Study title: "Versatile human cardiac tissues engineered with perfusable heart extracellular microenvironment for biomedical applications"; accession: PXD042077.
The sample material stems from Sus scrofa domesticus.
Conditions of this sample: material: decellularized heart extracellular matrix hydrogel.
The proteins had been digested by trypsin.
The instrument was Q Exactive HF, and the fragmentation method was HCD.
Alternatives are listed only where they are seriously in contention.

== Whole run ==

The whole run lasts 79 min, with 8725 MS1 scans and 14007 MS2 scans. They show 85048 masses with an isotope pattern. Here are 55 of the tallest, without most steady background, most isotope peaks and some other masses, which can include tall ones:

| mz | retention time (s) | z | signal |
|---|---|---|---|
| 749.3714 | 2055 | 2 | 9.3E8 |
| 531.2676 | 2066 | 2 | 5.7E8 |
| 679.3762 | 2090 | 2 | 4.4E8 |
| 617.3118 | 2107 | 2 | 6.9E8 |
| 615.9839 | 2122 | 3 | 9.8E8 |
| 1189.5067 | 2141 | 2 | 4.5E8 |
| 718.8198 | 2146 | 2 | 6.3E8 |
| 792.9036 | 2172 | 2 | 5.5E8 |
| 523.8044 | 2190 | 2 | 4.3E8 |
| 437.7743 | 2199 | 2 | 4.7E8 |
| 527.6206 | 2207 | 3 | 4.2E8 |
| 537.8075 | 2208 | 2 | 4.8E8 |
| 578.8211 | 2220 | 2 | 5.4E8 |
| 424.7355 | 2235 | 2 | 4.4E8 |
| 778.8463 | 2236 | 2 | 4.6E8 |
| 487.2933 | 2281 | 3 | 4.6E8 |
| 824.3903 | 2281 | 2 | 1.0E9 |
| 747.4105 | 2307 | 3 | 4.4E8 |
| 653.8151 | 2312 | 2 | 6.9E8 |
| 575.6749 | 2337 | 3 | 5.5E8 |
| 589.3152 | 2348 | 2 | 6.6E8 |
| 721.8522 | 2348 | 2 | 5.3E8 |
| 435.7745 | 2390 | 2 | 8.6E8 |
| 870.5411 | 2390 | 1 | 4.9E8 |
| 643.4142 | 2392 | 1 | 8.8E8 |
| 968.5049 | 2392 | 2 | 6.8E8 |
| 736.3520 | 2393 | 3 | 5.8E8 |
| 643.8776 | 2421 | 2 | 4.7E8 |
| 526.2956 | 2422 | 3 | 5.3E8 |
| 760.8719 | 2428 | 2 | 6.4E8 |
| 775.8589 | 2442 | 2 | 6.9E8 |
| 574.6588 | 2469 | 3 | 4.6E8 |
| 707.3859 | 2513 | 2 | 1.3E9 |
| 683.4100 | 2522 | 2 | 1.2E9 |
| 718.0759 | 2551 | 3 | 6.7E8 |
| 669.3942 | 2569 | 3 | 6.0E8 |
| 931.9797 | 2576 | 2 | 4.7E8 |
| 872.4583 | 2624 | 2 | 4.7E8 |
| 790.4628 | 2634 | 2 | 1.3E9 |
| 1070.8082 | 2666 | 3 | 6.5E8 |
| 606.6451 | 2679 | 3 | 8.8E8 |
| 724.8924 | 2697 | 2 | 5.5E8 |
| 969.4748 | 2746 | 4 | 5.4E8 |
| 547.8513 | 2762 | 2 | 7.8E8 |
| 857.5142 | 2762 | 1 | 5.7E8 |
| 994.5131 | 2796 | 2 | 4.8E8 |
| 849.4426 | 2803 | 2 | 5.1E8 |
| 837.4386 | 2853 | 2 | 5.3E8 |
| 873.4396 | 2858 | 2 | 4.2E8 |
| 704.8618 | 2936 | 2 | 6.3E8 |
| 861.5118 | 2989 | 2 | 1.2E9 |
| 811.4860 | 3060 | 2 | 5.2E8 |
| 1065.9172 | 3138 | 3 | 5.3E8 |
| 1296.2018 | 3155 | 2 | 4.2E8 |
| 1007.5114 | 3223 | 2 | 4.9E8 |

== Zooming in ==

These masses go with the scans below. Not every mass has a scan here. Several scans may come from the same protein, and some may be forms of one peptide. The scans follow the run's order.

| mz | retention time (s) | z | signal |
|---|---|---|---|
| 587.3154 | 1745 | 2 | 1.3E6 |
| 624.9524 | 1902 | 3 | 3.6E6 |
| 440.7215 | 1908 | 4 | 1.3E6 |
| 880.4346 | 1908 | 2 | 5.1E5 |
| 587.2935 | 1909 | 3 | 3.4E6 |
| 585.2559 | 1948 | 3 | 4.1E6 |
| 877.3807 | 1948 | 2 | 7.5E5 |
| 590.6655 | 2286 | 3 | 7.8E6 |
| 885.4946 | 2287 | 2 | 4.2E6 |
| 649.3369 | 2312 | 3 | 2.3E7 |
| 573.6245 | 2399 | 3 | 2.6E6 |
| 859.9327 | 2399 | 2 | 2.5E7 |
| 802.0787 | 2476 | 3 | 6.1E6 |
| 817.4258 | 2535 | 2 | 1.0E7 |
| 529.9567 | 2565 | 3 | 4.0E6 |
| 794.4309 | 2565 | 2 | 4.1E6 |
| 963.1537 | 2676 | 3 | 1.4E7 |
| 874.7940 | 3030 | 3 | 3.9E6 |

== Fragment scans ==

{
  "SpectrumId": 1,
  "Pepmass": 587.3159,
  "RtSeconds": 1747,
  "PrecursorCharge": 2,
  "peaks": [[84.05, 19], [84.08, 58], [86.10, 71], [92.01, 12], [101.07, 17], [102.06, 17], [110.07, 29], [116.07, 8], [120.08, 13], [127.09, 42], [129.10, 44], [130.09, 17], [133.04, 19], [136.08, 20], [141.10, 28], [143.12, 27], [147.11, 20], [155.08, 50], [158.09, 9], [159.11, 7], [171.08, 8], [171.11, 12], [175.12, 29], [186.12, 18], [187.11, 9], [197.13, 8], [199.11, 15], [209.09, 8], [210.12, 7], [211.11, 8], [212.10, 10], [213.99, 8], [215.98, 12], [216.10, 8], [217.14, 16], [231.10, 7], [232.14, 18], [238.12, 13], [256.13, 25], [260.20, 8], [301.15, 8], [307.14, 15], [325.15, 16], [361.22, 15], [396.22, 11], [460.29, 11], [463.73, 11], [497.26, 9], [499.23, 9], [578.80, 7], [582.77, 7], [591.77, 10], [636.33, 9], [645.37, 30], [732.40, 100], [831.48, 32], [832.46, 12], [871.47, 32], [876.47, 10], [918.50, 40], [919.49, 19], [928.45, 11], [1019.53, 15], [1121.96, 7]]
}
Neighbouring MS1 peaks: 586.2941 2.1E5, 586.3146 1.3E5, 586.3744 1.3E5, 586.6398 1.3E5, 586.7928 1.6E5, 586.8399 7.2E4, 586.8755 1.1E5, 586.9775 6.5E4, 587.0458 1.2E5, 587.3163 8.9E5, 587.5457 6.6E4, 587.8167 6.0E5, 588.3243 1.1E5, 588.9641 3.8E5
What each peak is:
- 732.40: y7
- 155.08: b2
- 127.09: a2
- 918.50: y9
- 831.48: y8
- 645.37: y6
- 175.12: y1
- 256.13: b3
- 84.05: Imm-Q-NH3
- 101.07: Imm-Q
- 325.15: b4-H2O
- 361.22: y3
- 238.12: b3-H2O
- 460.29: y4
- 158.09: y1-NH3
- 578.80: parent-NH3(2+)
Leading candidate: GPTSVSGQVSVR
Confidence in the match: 0.99
Source protein: Laminin subunit alpha-5 (A0A480MW82)

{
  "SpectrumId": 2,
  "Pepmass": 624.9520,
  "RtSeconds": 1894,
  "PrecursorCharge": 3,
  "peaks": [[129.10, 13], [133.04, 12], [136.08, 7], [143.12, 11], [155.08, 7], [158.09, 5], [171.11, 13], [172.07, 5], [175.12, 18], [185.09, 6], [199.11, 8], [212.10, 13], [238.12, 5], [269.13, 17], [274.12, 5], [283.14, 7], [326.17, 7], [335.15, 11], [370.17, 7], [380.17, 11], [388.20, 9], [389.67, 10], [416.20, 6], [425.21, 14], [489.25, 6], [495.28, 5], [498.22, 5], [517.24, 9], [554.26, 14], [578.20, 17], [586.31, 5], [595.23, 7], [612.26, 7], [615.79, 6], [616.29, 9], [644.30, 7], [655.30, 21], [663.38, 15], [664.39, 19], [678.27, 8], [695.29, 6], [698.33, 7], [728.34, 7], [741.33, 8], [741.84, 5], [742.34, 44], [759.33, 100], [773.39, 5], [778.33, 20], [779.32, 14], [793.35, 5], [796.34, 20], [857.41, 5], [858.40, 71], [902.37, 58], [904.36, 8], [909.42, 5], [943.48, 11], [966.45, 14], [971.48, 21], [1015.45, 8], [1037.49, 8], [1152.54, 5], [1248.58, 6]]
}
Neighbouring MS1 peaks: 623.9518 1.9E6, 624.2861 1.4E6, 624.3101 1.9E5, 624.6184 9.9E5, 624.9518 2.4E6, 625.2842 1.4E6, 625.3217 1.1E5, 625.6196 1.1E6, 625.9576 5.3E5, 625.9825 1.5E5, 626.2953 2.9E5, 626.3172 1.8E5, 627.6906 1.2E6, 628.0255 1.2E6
What each peak is:
- 759.33: b6
- 858.40: b7
- 902.37: y7
- 742.34: y6
- 971.48: b8
- 655.30: y5
- 175.12: y1
- 425.21: y3
- 554.26: y4
- 171.11: b1
- 133.04: Imm-C(cam)
- 380.17: b6(2+)
- 943.48: a8
- 143.12: a1
- 1015.45: y8
- 136.08: Imm-Y
- 644.30: b5
- 274.12: internal IC(cam)
- 158.09: y1-NH3
Leading candidate: (cam)-ISRDDDVIC(cam)STEYSR
Confidence in the match: 0.85
Source protein: Laminin subunit alpha-5 (A0A480MW82)

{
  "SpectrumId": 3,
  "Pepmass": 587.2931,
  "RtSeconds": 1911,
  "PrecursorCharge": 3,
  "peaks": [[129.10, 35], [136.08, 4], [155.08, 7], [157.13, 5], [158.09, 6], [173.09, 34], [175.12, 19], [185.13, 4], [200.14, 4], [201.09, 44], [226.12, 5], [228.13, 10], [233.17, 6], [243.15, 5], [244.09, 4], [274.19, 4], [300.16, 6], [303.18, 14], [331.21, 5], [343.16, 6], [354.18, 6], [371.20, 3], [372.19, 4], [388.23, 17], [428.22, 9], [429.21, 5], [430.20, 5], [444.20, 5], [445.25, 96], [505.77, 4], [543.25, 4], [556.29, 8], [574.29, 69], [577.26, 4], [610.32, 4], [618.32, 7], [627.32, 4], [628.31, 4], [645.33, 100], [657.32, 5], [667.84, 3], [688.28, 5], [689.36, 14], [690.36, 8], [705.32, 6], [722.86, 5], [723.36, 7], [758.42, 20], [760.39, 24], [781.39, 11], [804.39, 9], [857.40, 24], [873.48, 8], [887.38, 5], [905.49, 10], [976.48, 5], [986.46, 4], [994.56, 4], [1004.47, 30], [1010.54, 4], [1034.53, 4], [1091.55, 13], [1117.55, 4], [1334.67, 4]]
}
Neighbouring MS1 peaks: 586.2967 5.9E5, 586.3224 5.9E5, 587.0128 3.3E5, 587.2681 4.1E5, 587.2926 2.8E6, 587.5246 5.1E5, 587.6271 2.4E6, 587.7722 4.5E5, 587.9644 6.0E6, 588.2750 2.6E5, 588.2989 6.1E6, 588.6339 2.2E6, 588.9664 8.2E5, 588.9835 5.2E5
What each peak is:
- 760.39: y8
- 175.12: y1
- 689.36: y7
- 303.18: y3
- 873.48: y9
- 618.32: y6
- 158.09: y1-NH3
- 887.38: b7
- 444.20: b7(2+)
- 1010.54: y10
- 200.14: b2
- 136.08: Imm-Y
- 372.19: y8-NH3(2+)
- 505.77: y10(2+)
Leading candidate: AKEEYEHLAASLDGAR
Confidence in the match: 0.90
Source protein: Laminin subunit alpha-5 (A0A480MW82)
Looks chimeric with: AEVQDKGEFLAEGGGVR [z=3] - b2 201.09, y2 274.19, b3 300.16, y3 331.21, y4 388.23, y5 445.25, y6 574.29, y7 645.33, y8 758.42, b8 857.40, y9 905.49, b9 1004.47, y10 1034.53, y11 1091.55, b10 1117.55, y13 1334.67

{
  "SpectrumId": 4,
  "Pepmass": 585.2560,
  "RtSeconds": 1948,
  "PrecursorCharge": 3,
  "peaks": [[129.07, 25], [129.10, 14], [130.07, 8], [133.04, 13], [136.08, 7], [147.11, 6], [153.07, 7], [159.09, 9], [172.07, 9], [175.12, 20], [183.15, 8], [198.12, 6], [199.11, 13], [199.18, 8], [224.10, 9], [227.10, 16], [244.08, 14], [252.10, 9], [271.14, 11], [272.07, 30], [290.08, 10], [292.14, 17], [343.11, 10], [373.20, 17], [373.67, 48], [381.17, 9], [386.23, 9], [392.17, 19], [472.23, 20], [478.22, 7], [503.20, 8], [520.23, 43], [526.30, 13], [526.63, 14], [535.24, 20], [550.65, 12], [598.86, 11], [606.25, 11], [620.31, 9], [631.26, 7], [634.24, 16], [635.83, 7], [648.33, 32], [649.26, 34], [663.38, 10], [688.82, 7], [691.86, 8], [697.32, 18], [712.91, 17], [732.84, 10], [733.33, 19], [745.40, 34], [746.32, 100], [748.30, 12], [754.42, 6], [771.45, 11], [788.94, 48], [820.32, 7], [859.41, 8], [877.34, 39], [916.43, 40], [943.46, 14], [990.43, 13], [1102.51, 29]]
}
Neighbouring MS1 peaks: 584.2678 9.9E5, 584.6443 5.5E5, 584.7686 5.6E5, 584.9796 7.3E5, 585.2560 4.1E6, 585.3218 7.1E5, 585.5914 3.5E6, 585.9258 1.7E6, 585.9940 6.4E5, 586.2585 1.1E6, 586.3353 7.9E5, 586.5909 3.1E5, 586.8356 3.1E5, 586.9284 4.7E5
What each peak is:
- 746.32: y6
- 373.67: y6(2+)
- 520.23: y4
- 916.43: y8
- 877.34: b8-H2O
- 272.07: b2-H2O
- 1102.51: y9
- 175.12: y1
- 535.24: internal PGHWG
- 392.17: y3
- 697.32: y12(2+)
- 292.14: internal PGH
- 634.24: b6-H2O
- 227.10: internal PE
- 133.04: Imm-C(cam)
- 990.43: b9-H2O
- 199.11: internal PE-CO
- 343.11: b3-H2O
- 290.08: b2
- 732.84: y13(2+)
- 159.09: Imm-W
- 859.41: y7
- 503.20: y4-NH3
- 820.32: b7-H2O
- 631.26: y5-H2O
- 478.22: internal PGHW
Leading candidate: EC(cam)APGHWGLPEQGC(cam)R
Confidence in the match: 0.99
Source protein: Laminin subunit alpha-5 (A0A480MW82)

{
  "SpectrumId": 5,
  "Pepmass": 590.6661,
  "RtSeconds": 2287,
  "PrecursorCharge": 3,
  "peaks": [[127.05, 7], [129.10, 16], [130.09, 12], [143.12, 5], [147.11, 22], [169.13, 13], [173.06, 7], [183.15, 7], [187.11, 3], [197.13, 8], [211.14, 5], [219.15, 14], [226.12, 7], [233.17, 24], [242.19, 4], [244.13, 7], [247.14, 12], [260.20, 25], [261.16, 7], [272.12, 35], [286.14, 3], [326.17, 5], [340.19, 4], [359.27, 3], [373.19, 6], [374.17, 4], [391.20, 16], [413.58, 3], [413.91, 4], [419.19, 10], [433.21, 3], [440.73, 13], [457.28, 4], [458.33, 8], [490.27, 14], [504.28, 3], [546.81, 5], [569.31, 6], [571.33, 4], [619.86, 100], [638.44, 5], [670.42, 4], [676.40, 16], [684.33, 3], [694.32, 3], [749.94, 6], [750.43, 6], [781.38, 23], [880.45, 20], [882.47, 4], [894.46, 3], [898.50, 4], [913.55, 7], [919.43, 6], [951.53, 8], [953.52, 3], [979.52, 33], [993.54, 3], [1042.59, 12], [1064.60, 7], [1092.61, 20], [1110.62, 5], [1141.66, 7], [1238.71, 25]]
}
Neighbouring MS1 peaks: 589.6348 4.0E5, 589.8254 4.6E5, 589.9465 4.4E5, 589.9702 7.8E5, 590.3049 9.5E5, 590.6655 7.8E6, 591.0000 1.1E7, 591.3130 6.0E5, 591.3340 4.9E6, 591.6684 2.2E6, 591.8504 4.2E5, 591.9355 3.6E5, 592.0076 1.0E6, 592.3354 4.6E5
What each peak is:
- 619.86: y11(2+)
- 272.12: b3
- 260.20: y2
- 1238.71: y11
- 233.17: internal FI-CO
- 147.11: y1
- 676.40: y12(2+)
- 391.20: a4
- 129.10: y1-H2O
- 219.15: internal VF-CO
- 169.13: internal PV-CO
- 1042.59: y9
- 247.14: internal VF
- 130.09: y1-NH3
- 419.19: b4
- 197.13: internal PV
- 458.33: y4
- 1141.66: y10
- 244.13: a3
- 183.15: internal IP-CO
- 913.55: y8
- 173.06: b2
- 261.16: internal FI
- 750.43: y13(2+) M+1
- 749.94: y13(2+)
- 569.31: internal PVESR
- 211.14: internal IP
- 326.17: internal PVE
- 242.19: y2-H2O
- 457.28: y8(2+)
- 670.42: y6
- 571.33: y10(2+)
- 359.27: y3
Leading candidate: GDVFIPVESRPDVVLK
Confidence in the match: 0.99
Source protein: Laminin subunit alpha-5 (A0A480MW82)

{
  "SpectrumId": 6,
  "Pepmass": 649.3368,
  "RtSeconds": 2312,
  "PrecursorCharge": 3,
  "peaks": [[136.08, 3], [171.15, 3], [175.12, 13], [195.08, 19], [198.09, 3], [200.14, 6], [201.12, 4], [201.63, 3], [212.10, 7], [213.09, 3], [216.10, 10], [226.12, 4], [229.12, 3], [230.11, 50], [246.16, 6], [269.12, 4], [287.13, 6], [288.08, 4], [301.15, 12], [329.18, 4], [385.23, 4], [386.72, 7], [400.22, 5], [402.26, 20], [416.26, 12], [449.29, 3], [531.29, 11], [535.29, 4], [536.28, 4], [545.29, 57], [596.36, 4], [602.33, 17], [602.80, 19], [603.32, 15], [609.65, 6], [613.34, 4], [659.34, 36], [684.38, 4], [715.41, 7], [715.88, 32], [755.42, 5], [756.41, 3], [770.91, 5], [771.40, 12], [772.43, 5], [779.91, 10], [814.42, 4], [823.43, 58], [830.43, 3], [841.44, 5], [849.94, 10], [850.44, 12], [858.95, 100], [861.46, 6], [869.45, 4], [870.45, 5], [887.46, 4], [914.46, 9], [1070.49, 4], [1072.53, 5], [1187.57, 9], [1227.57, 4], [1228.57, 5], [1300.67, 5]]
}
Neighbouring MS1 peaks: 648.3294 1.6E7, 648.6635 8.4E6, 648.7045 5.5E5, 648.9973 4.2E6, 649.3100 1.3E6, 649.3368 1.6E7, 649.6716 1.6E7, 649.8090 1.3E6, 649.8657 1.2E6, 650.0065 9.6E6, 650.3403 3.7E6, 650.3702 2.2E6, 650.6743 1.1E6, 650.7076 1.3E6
What each peak is:
- 858.95: y16(2+)
- 823.43: y15(2+)
- 545.29: y10(2+)
- 230.11: b2
- 659.34: y12(2+)
- 715.88: y13(2+)
- 402.26: y3
- 602.80: y11(2+)
- 175.12: y1
- 771.40: y14-NH3(2+)
- 301.15: b3
- 850.44: y16-NH3(2+)
- 849.94: y16-H2O(2+)
- 779.91: y14(2+)
- 216.10: internal SQ
- 1187.57: y11-NH3
- 914.46: y17-NH3(2+)
- 212.10: b2-H2O
- 386.72: y7(2+)
- 246.16: y2
- 287.13: internal QAS
- 400.22: internal ASQL
- 1228.57: b12-NH3
- 1072.53: y10-NH3
- 755.42: y7-NH3
- 770.91: y14-H2O(2+)
- 329.18: internal SQL
- 269.12: internal QAS-H2O
- 814.42: y15-H2O(2+)
- 684.38: y6-NH3
- 201.12: internal LD-CO
- 613.34: y5-NH3
- 536.28: y10-H2O(2+)
- 385.23: y3-NH3
- 201.63: y3(2+)
- 198.09: internal SQ-H2O
- 213.09: b2-NH3
- 229.12: internal LD
Leading candidate: TQASQLLDSTEAALDRAR
Confidence in the match: 0.99
Source protein: Laminin subunit alpha-5 (A0A480MW82)

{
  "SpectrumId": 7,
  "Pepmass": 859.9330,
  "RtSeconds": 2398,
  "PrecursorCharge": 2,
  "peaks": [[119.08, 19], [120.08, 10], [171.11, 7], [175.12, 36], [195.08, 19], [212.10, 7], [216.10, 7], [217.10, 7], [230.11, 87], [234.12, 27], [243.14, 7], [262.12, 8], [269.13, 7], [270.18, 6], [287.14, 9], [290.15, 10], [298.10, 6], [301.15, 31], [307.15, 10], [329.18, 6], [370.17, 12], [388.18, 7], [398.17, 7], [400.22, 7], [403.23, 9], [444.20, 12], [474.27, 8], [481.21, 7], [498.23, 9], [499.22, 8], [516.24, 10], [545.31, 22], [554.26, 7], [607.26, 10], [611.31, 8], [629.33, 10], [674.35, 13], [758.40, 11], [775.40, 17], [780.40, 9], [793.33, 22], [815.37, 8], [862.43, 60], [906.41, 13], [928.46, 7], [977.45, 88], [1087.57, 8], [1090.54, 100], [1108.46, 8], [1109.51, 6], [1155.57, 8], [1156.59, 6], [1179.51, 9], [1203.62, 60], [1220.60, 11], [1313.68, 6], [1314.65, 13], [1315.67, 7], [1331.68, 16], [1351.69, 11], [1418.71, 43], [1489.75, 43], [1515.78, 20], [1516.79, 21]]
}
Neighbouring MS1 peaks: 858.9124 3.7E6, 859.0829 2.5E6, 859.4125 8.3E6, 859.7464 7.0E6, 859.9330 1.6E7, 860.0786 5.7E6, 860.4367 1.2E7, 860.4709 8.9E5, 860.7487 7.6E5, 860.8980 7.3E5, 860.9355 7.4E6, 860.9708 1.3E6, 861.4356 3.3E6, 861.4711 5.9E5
Relative to scan 6, the neutral mass is about 227.14 Da lighter. Recurring here: scan 6's b2, b3 and y1.
What each peak is:
- 1090.54: y10
- 977.45: y9
- 230.11: b2
- 1203.62: y11
- 862.43: y8
- 1418.71: y13
- 1489.75: y14
- 175.12: y1
- 301.15: b3
- 545.31: y5
- 1331.68: y12
- 1314.65: y12-NH3
- 674.35: y6
- 370.17: b4-H2O
- 290.15: y2
- 516.24: b5
- 629.33: b6
- 287.14: internal QAS
- 498.23: b5-H2O
- 403.23: y3
- 611.31: b6-H2O
- 499.22: b5-NH3
- 474.27: y4
- 400.22: internal ASQL
- 216.10: internal SQ
- 212.10: b2-H2O
- 388.18: b4
- 269.13: internal QAS-H2O
- 329.18: internal SQL
- 1313.68: y12-H2O
Leading candidate: TQASQLLDSTEAALDR
Confidence in the match: 0.99
Source protein: Laminin subunit alpha-5 (A0A480MW82)

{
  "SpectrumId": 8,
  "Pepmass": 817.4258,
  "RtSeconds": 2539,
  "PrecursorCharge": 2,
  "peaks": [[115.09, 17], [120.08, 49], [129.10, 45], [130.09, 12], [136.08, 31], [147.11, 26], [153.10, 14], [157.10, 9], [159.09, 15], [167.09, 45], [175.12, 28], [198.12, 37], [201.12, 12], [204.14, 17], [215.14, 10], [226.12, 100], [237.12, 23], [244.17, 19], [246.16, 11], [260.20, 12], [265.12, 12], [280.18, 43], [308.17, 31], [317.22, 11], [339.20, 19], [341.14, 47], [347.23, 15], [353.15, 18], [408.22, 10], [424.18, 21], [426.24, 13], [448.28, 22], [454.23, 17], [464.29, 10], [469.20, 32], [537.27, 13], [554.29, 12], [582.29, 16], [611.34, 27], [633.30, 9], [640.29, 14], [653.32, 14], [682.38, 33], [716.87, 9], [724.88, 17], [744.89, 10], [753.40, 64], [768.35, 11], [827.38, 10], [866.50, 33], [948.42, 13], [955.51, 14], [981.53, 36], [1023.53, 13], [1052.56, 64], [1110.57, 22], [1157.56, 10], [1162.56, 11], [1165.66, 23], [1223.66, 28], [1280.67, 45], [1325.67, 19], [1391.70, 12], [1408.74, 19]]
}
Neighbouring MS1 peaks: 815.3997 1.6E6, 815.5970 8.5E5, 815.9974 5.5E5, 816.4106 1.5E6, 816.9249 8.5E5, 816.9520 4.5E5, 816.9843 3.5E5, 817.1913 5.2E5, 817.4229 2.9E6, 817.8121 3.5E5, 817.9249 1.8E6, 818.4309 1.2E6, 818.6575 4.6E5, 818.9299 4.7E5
What each peak is:
- 226.12: b2
- 1052.56: y10
- 341.14: internal PQD
- 129.10: y1-H2O
- 1280.67: y12
- 198.12: a2
- 981.53: y9
- 682.38: y6
- 866.50: y8
- 469.20: b4
- 136.08: Imm-Y
- 611.34: y5
- 147.11: y1
- 1165.66: y11
- 237.12: internal YT-CO
- 448.28: y4
- 1408.74: y13
- 454.23: internal PQDL
- 582.29: b5
- 347.23: y3
- 640.29: internal PQDLAD
- 653.32: b6
- 554.29: a5
- 130.09: y1-NH3
- 201.12: internal SL
- 260.20: y2
- 265.12: internal YT
- 1391.70: y13-NH3
- 768.35: b7
- 744.89: y14-NH3(2+)
Leading candidate: (cam)-APQDLADLAAYTSLK
Confidence in the match: 0.55
Source protein: Laminin subunit alpha-5 (A0A480MW82), if the peptide is right

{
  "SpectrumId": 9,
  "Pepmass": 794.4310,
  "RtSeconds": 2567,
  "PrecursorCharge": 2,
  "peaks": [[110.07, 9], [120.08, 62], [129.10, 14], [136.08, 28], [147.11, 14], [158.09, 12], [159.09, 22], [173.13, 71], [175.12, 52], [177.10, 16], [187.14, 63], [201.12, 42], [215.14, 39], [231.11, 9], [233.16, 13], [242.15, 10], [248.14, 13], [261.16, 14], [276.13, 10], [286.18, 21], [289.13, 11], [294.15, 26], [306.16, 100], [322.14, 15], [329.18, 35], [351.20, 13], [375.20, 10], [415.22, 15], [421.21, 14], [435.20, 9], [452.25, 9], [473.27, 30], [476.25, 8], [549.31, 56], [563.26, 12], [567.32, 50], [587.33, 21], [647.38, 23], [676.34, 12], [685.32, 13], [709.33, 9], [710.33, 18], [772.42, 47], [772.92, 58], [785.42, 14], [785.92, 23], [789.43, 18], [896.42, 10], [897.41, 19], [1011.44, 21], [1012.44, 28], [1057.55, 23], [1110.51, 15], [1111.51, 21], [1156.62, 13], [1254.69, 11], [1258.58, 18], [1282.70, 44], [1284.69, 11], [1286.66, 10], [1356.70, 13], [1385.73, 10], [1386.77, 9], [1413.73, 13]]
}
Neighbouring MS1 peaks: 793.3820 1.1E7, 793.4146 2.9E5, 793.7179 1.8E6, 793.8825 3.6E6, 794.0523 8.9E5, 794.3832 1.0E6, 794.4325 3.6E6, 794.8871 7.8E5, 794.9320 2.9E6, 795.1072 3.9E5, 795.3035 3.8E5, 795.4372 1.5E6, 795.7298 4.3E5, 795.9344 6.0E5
What each peak is:
- 306.16: y2
- 187.14: a2
- 175.12: y1
- 1282.70: b11
- 215.14: b2
- 473.27: y7(2+)
- 785.92: parent-NH3(2+)
- 1057.55: y8-NH3
- 286.18: b3
- 587.33: y9(2+)
- 789.43: y6
- 415.22: b4
- 785.42: parent-H2O(2+)
- 1156.62: y9-NH3
- 1356.70: y11-NH3
- 563.26: y4
- 676.34: y5
- 158.09: y1-NH3
- 1284.69: y10-H2O
- 289.13: y2-NH3
- 435.20: y3
Leading candidate: TLAEVERLLQEMR
Confidence in the match: 0.99
Source protein: Laminin subunit alpha-5 (A0A480MW82)
Looks chimeric with: SIQFVDWC(cam)PTGFK [z=2] - y1 147.11, b2 201.12, b3 329.18, y3 351.20, y4 452.25, b4 476.25, y5 549.31, y6 709.33

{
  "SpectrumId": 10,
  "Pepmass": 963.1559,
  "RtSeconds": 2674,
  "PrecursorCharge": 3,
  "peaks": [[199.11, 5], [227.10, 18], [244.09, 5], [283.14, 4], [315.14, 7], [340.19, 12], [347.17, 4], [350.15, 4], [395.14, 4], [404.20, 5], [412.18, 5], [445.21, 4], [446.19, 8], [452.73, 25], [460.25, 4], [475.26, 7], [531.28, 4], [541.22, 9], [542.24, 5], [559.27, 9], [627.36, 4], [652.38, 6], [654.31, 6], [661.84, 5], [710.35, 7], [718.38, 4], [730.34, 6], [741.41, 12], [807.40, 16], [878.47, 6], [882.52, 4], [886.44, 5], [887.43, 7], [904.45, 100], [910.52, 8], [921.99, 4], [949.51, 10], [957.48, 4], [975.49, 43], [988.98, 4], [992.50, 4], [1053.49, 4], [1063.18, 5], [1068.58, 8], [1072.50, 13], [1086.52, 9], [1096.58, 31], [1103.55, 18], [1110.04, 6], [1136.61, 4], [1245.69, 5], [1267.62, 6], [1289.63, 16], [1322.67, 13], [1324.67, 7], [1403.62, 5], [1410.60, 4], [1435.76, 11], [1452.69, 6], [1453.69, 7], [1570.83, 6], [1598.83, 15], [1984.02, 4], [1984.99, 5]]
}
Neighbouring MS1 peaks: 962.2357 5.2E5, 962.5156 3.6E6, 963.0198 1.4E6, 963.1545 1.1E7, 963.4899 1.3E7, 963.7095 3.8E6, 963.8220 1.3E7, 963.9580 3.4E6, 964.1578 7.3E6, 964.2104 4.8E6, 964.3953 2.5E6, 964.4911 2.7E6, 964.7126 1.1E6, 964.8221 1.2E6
What each peak is:
- 904.45: y8
- 975.49: y9
- 1096.58: b10
- 452.73: y8(2+)
- 1103.55: y10
- 227.10: internal PE
- 807.40: y7
- 1289.63: y11
- 1598.83: b14
- 1322.67: b12
- 340.19: internal PEL
- 1435.76: b13
- 949.51: b9
- 1086.52: y10-NH3
- 1068.58: a10
- 315.14: internal WQ
- 1453.69: y12 M+1
- 475.26: b9(2+)
- 887.43: y8-NH3
- 710.35: y6
- 878.47: b8
- 1452.69: y12
- 652.38: b6
- 1570.83: a14
- 661.84: b12(2+)
- 886.44: y8-H2O
- 199.11: internal PE-CO
- 404.20: y7(2+)
- 445.21: internal PEAF
- 992.50: b17(2+)
- 718.38: b13(2+)
- 350.15: internal YW
- 347.17: y3
- 957.48: parent-NH3(3+)
- 460.25: y4
Leading candidate: ADLRPVPEAFPELYWQAPPSYLGDR
Confidence in the match: 0.99
Source protein: Laminin subunit alpha-5 (A0A480MW82)

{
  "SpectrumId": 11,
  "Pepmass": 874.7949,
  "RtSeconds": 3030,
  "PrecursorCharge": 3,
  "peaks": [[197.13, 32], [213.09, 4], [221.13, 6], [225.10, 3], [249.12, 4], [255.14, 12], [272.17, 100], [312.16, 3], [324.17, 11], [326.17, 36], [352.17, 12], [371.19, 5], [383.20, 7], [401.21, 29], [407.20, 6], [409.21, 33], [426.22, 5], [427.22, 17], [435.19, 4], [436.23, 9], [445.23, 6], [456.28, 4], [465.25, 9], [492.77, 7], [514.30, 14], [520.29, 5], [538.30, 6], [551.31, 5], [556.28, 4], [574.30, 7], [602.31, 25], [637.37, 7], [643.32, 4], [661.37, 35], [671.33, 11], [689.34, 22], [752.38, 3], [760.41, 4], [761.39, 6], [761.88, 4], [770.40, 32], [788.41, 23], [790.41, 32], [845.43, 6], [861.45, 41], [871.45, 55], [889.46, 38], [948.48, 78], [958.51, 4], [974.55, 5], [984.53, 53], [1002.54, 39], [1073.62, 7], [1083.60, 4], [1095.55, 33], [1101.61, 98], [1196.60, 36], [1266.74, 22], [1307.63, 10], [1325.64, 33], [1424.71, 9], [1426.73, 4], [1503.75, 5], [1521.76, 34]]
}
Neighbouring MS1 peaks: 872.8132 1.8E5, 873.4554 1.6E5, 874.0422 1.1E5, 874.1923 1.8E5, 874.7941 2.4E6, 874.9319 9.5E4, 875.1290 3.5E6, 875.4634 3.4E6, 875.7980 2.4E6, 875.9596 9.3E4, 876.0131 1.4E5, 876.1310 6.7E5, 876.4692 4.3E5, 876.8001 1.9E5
What each peak is:
- 272.17: y2
- 1101.61: b9
- 948.48: y8
- 871.45: b7-H2O
- 984.53: b8-H2O
- 861.45: y7
- 1002.54: b8
- 889.46: b7
- 326.17: internal PVE
- 1196.60: y10
- 661.37: y5
- 1521.76: y13
- 1095.55: y9
- 1325.64: y11
- 770.40: b6-H2O
- 197.13: internal VP
- 790.41: y6
- 401.21: y3
- 602.31: b4
- 788.41: b6
- 689.34: b5
- 427.22: internal PVET
- 514.30: y4
- 255.14: y2-NH3
- 352.17: b2
- 671.33: b5-H2O
- 324.17: a2
- 1307.63: y11-H2O
- 465.25: b3
- 436.23: b7-H2O(2+)
- 1424.71: y12
- 492.77: b8-H2O(2+)
- 1073.62: a9
- 383.20: y3-H2O
- 221.13: internal TF-CO
- 445.23: b7(2+)
- 1503.75: y13-H2O
- 551.31: b9(2+)
- 974.55: a8
- 760.41: a6
- 249.12: internal TF
- 958.51: y17-H2O(2+)
- 1083.60: b9-H2O
- 435.19: internal FSAE
- 752.38: y13-H2O(2+)
- 225.10: internal HS
Leading candidate: (cam)-FFLHSVTLVPVETFSAEFLEPR
Confidence in the match: 0.75
Source protein: Laminin subunit alpha-5 (A0A480MW82), if the peptide is right

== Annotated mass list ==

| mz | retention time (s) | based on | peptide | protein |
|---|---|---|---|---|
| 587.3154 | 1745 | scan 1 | GPTSVSGQVSVR | Laminin subunit alpha-5 (A0A480MW82) |
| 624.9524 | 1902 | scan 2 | (cam)-ISRDDDVIC(cam)STEYSR | Laminin subunit alpha-5 (A0A480MW82) |
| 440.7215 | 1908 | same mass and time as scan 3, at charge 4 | AKEEYEHLAASLDGAR | Laminin subunit alpha-5 (A0A480MW82) |
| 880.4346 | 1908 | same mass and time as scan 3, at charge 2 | AKEEYEHLAASLDGAR | Laminin subunit alpha-5 (A0A480MW82) |
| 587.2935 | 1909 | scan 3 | AKEEYEHLAASLDGAR | Laminin subunit alpha-5 (A0A480MW82) |
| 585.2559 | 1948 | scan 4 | EC(cam)APGHWGLPEQGC(cam)R | Laminin subunit alpha-5 (A0A480MW82) |
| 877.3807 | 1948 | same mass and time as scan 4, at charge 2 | EC(cam)APGHWGLPEQGC(cam)R | Laminin subunit alpha-5 (A0A480MW82) |
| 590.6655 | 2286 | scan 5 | GDVFIPVESRPDVVLK | Laminin subunit alpha-5 (A0A480MW82) |
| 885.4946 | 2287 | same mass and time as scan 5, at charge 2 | GDVFIPVESRPDVVLK | Laminin subunit alpha-5 (A0A480MW82) |
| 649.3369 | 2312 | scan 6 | TQASQLLDSTEAALDRAR | Laminin subunit alpha-5 (A0A480MW82) |
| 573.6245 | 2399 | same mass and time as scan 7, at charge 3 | TQASQLLDSTEAALDR | Laminin subunit alpha-5 (A0A480MW82) |
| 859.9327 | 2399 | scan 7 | TQASQLLDSTEAALDR | Laminin subunit alpha-5 (A0A480MW82) |
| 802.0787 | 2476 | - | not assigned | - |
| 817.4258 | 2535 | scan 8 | (cam)-APQDLADLAAYTSLK (uncertain) | Laminin subunit alpha-5 (A0A480MW82), if the peptide is right |
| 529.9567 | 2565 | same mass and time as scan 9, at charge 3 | TLAEVERLLQEMR | Laminin subunit alpha-5 (A0A480MW82) |
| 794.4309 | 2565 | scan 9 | TLAEVERLLQEMR | Laminin subunit alpha-5 (A0A480MW82) |
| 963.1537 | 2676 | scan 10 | ADLRPVPEAFPELYWQAPPSYLGDR | Laminin subunit alpha-5 (A0A480MW82) |
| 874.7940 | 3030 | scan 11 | (cam)-FFLHSVTLVPVETFSAEFLEPR (uncertain) | Laminin subunit alpha-5 (A0A480MW82), if the peptide is right |

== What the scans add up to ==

- Scans 1, 2, 3, 4, 5, 6, 7, 9 and 10: 9 peptides of Laminin subunit alpha-5 (A0A480MW82). These scans cover residues 206-220, 935-946, 1673-1697, 1716-1731, 2095-2109, 2254-2271, 2310-2322 and 2445-2460 of its 3695 residues. Scans 8 and 11 may belong here too.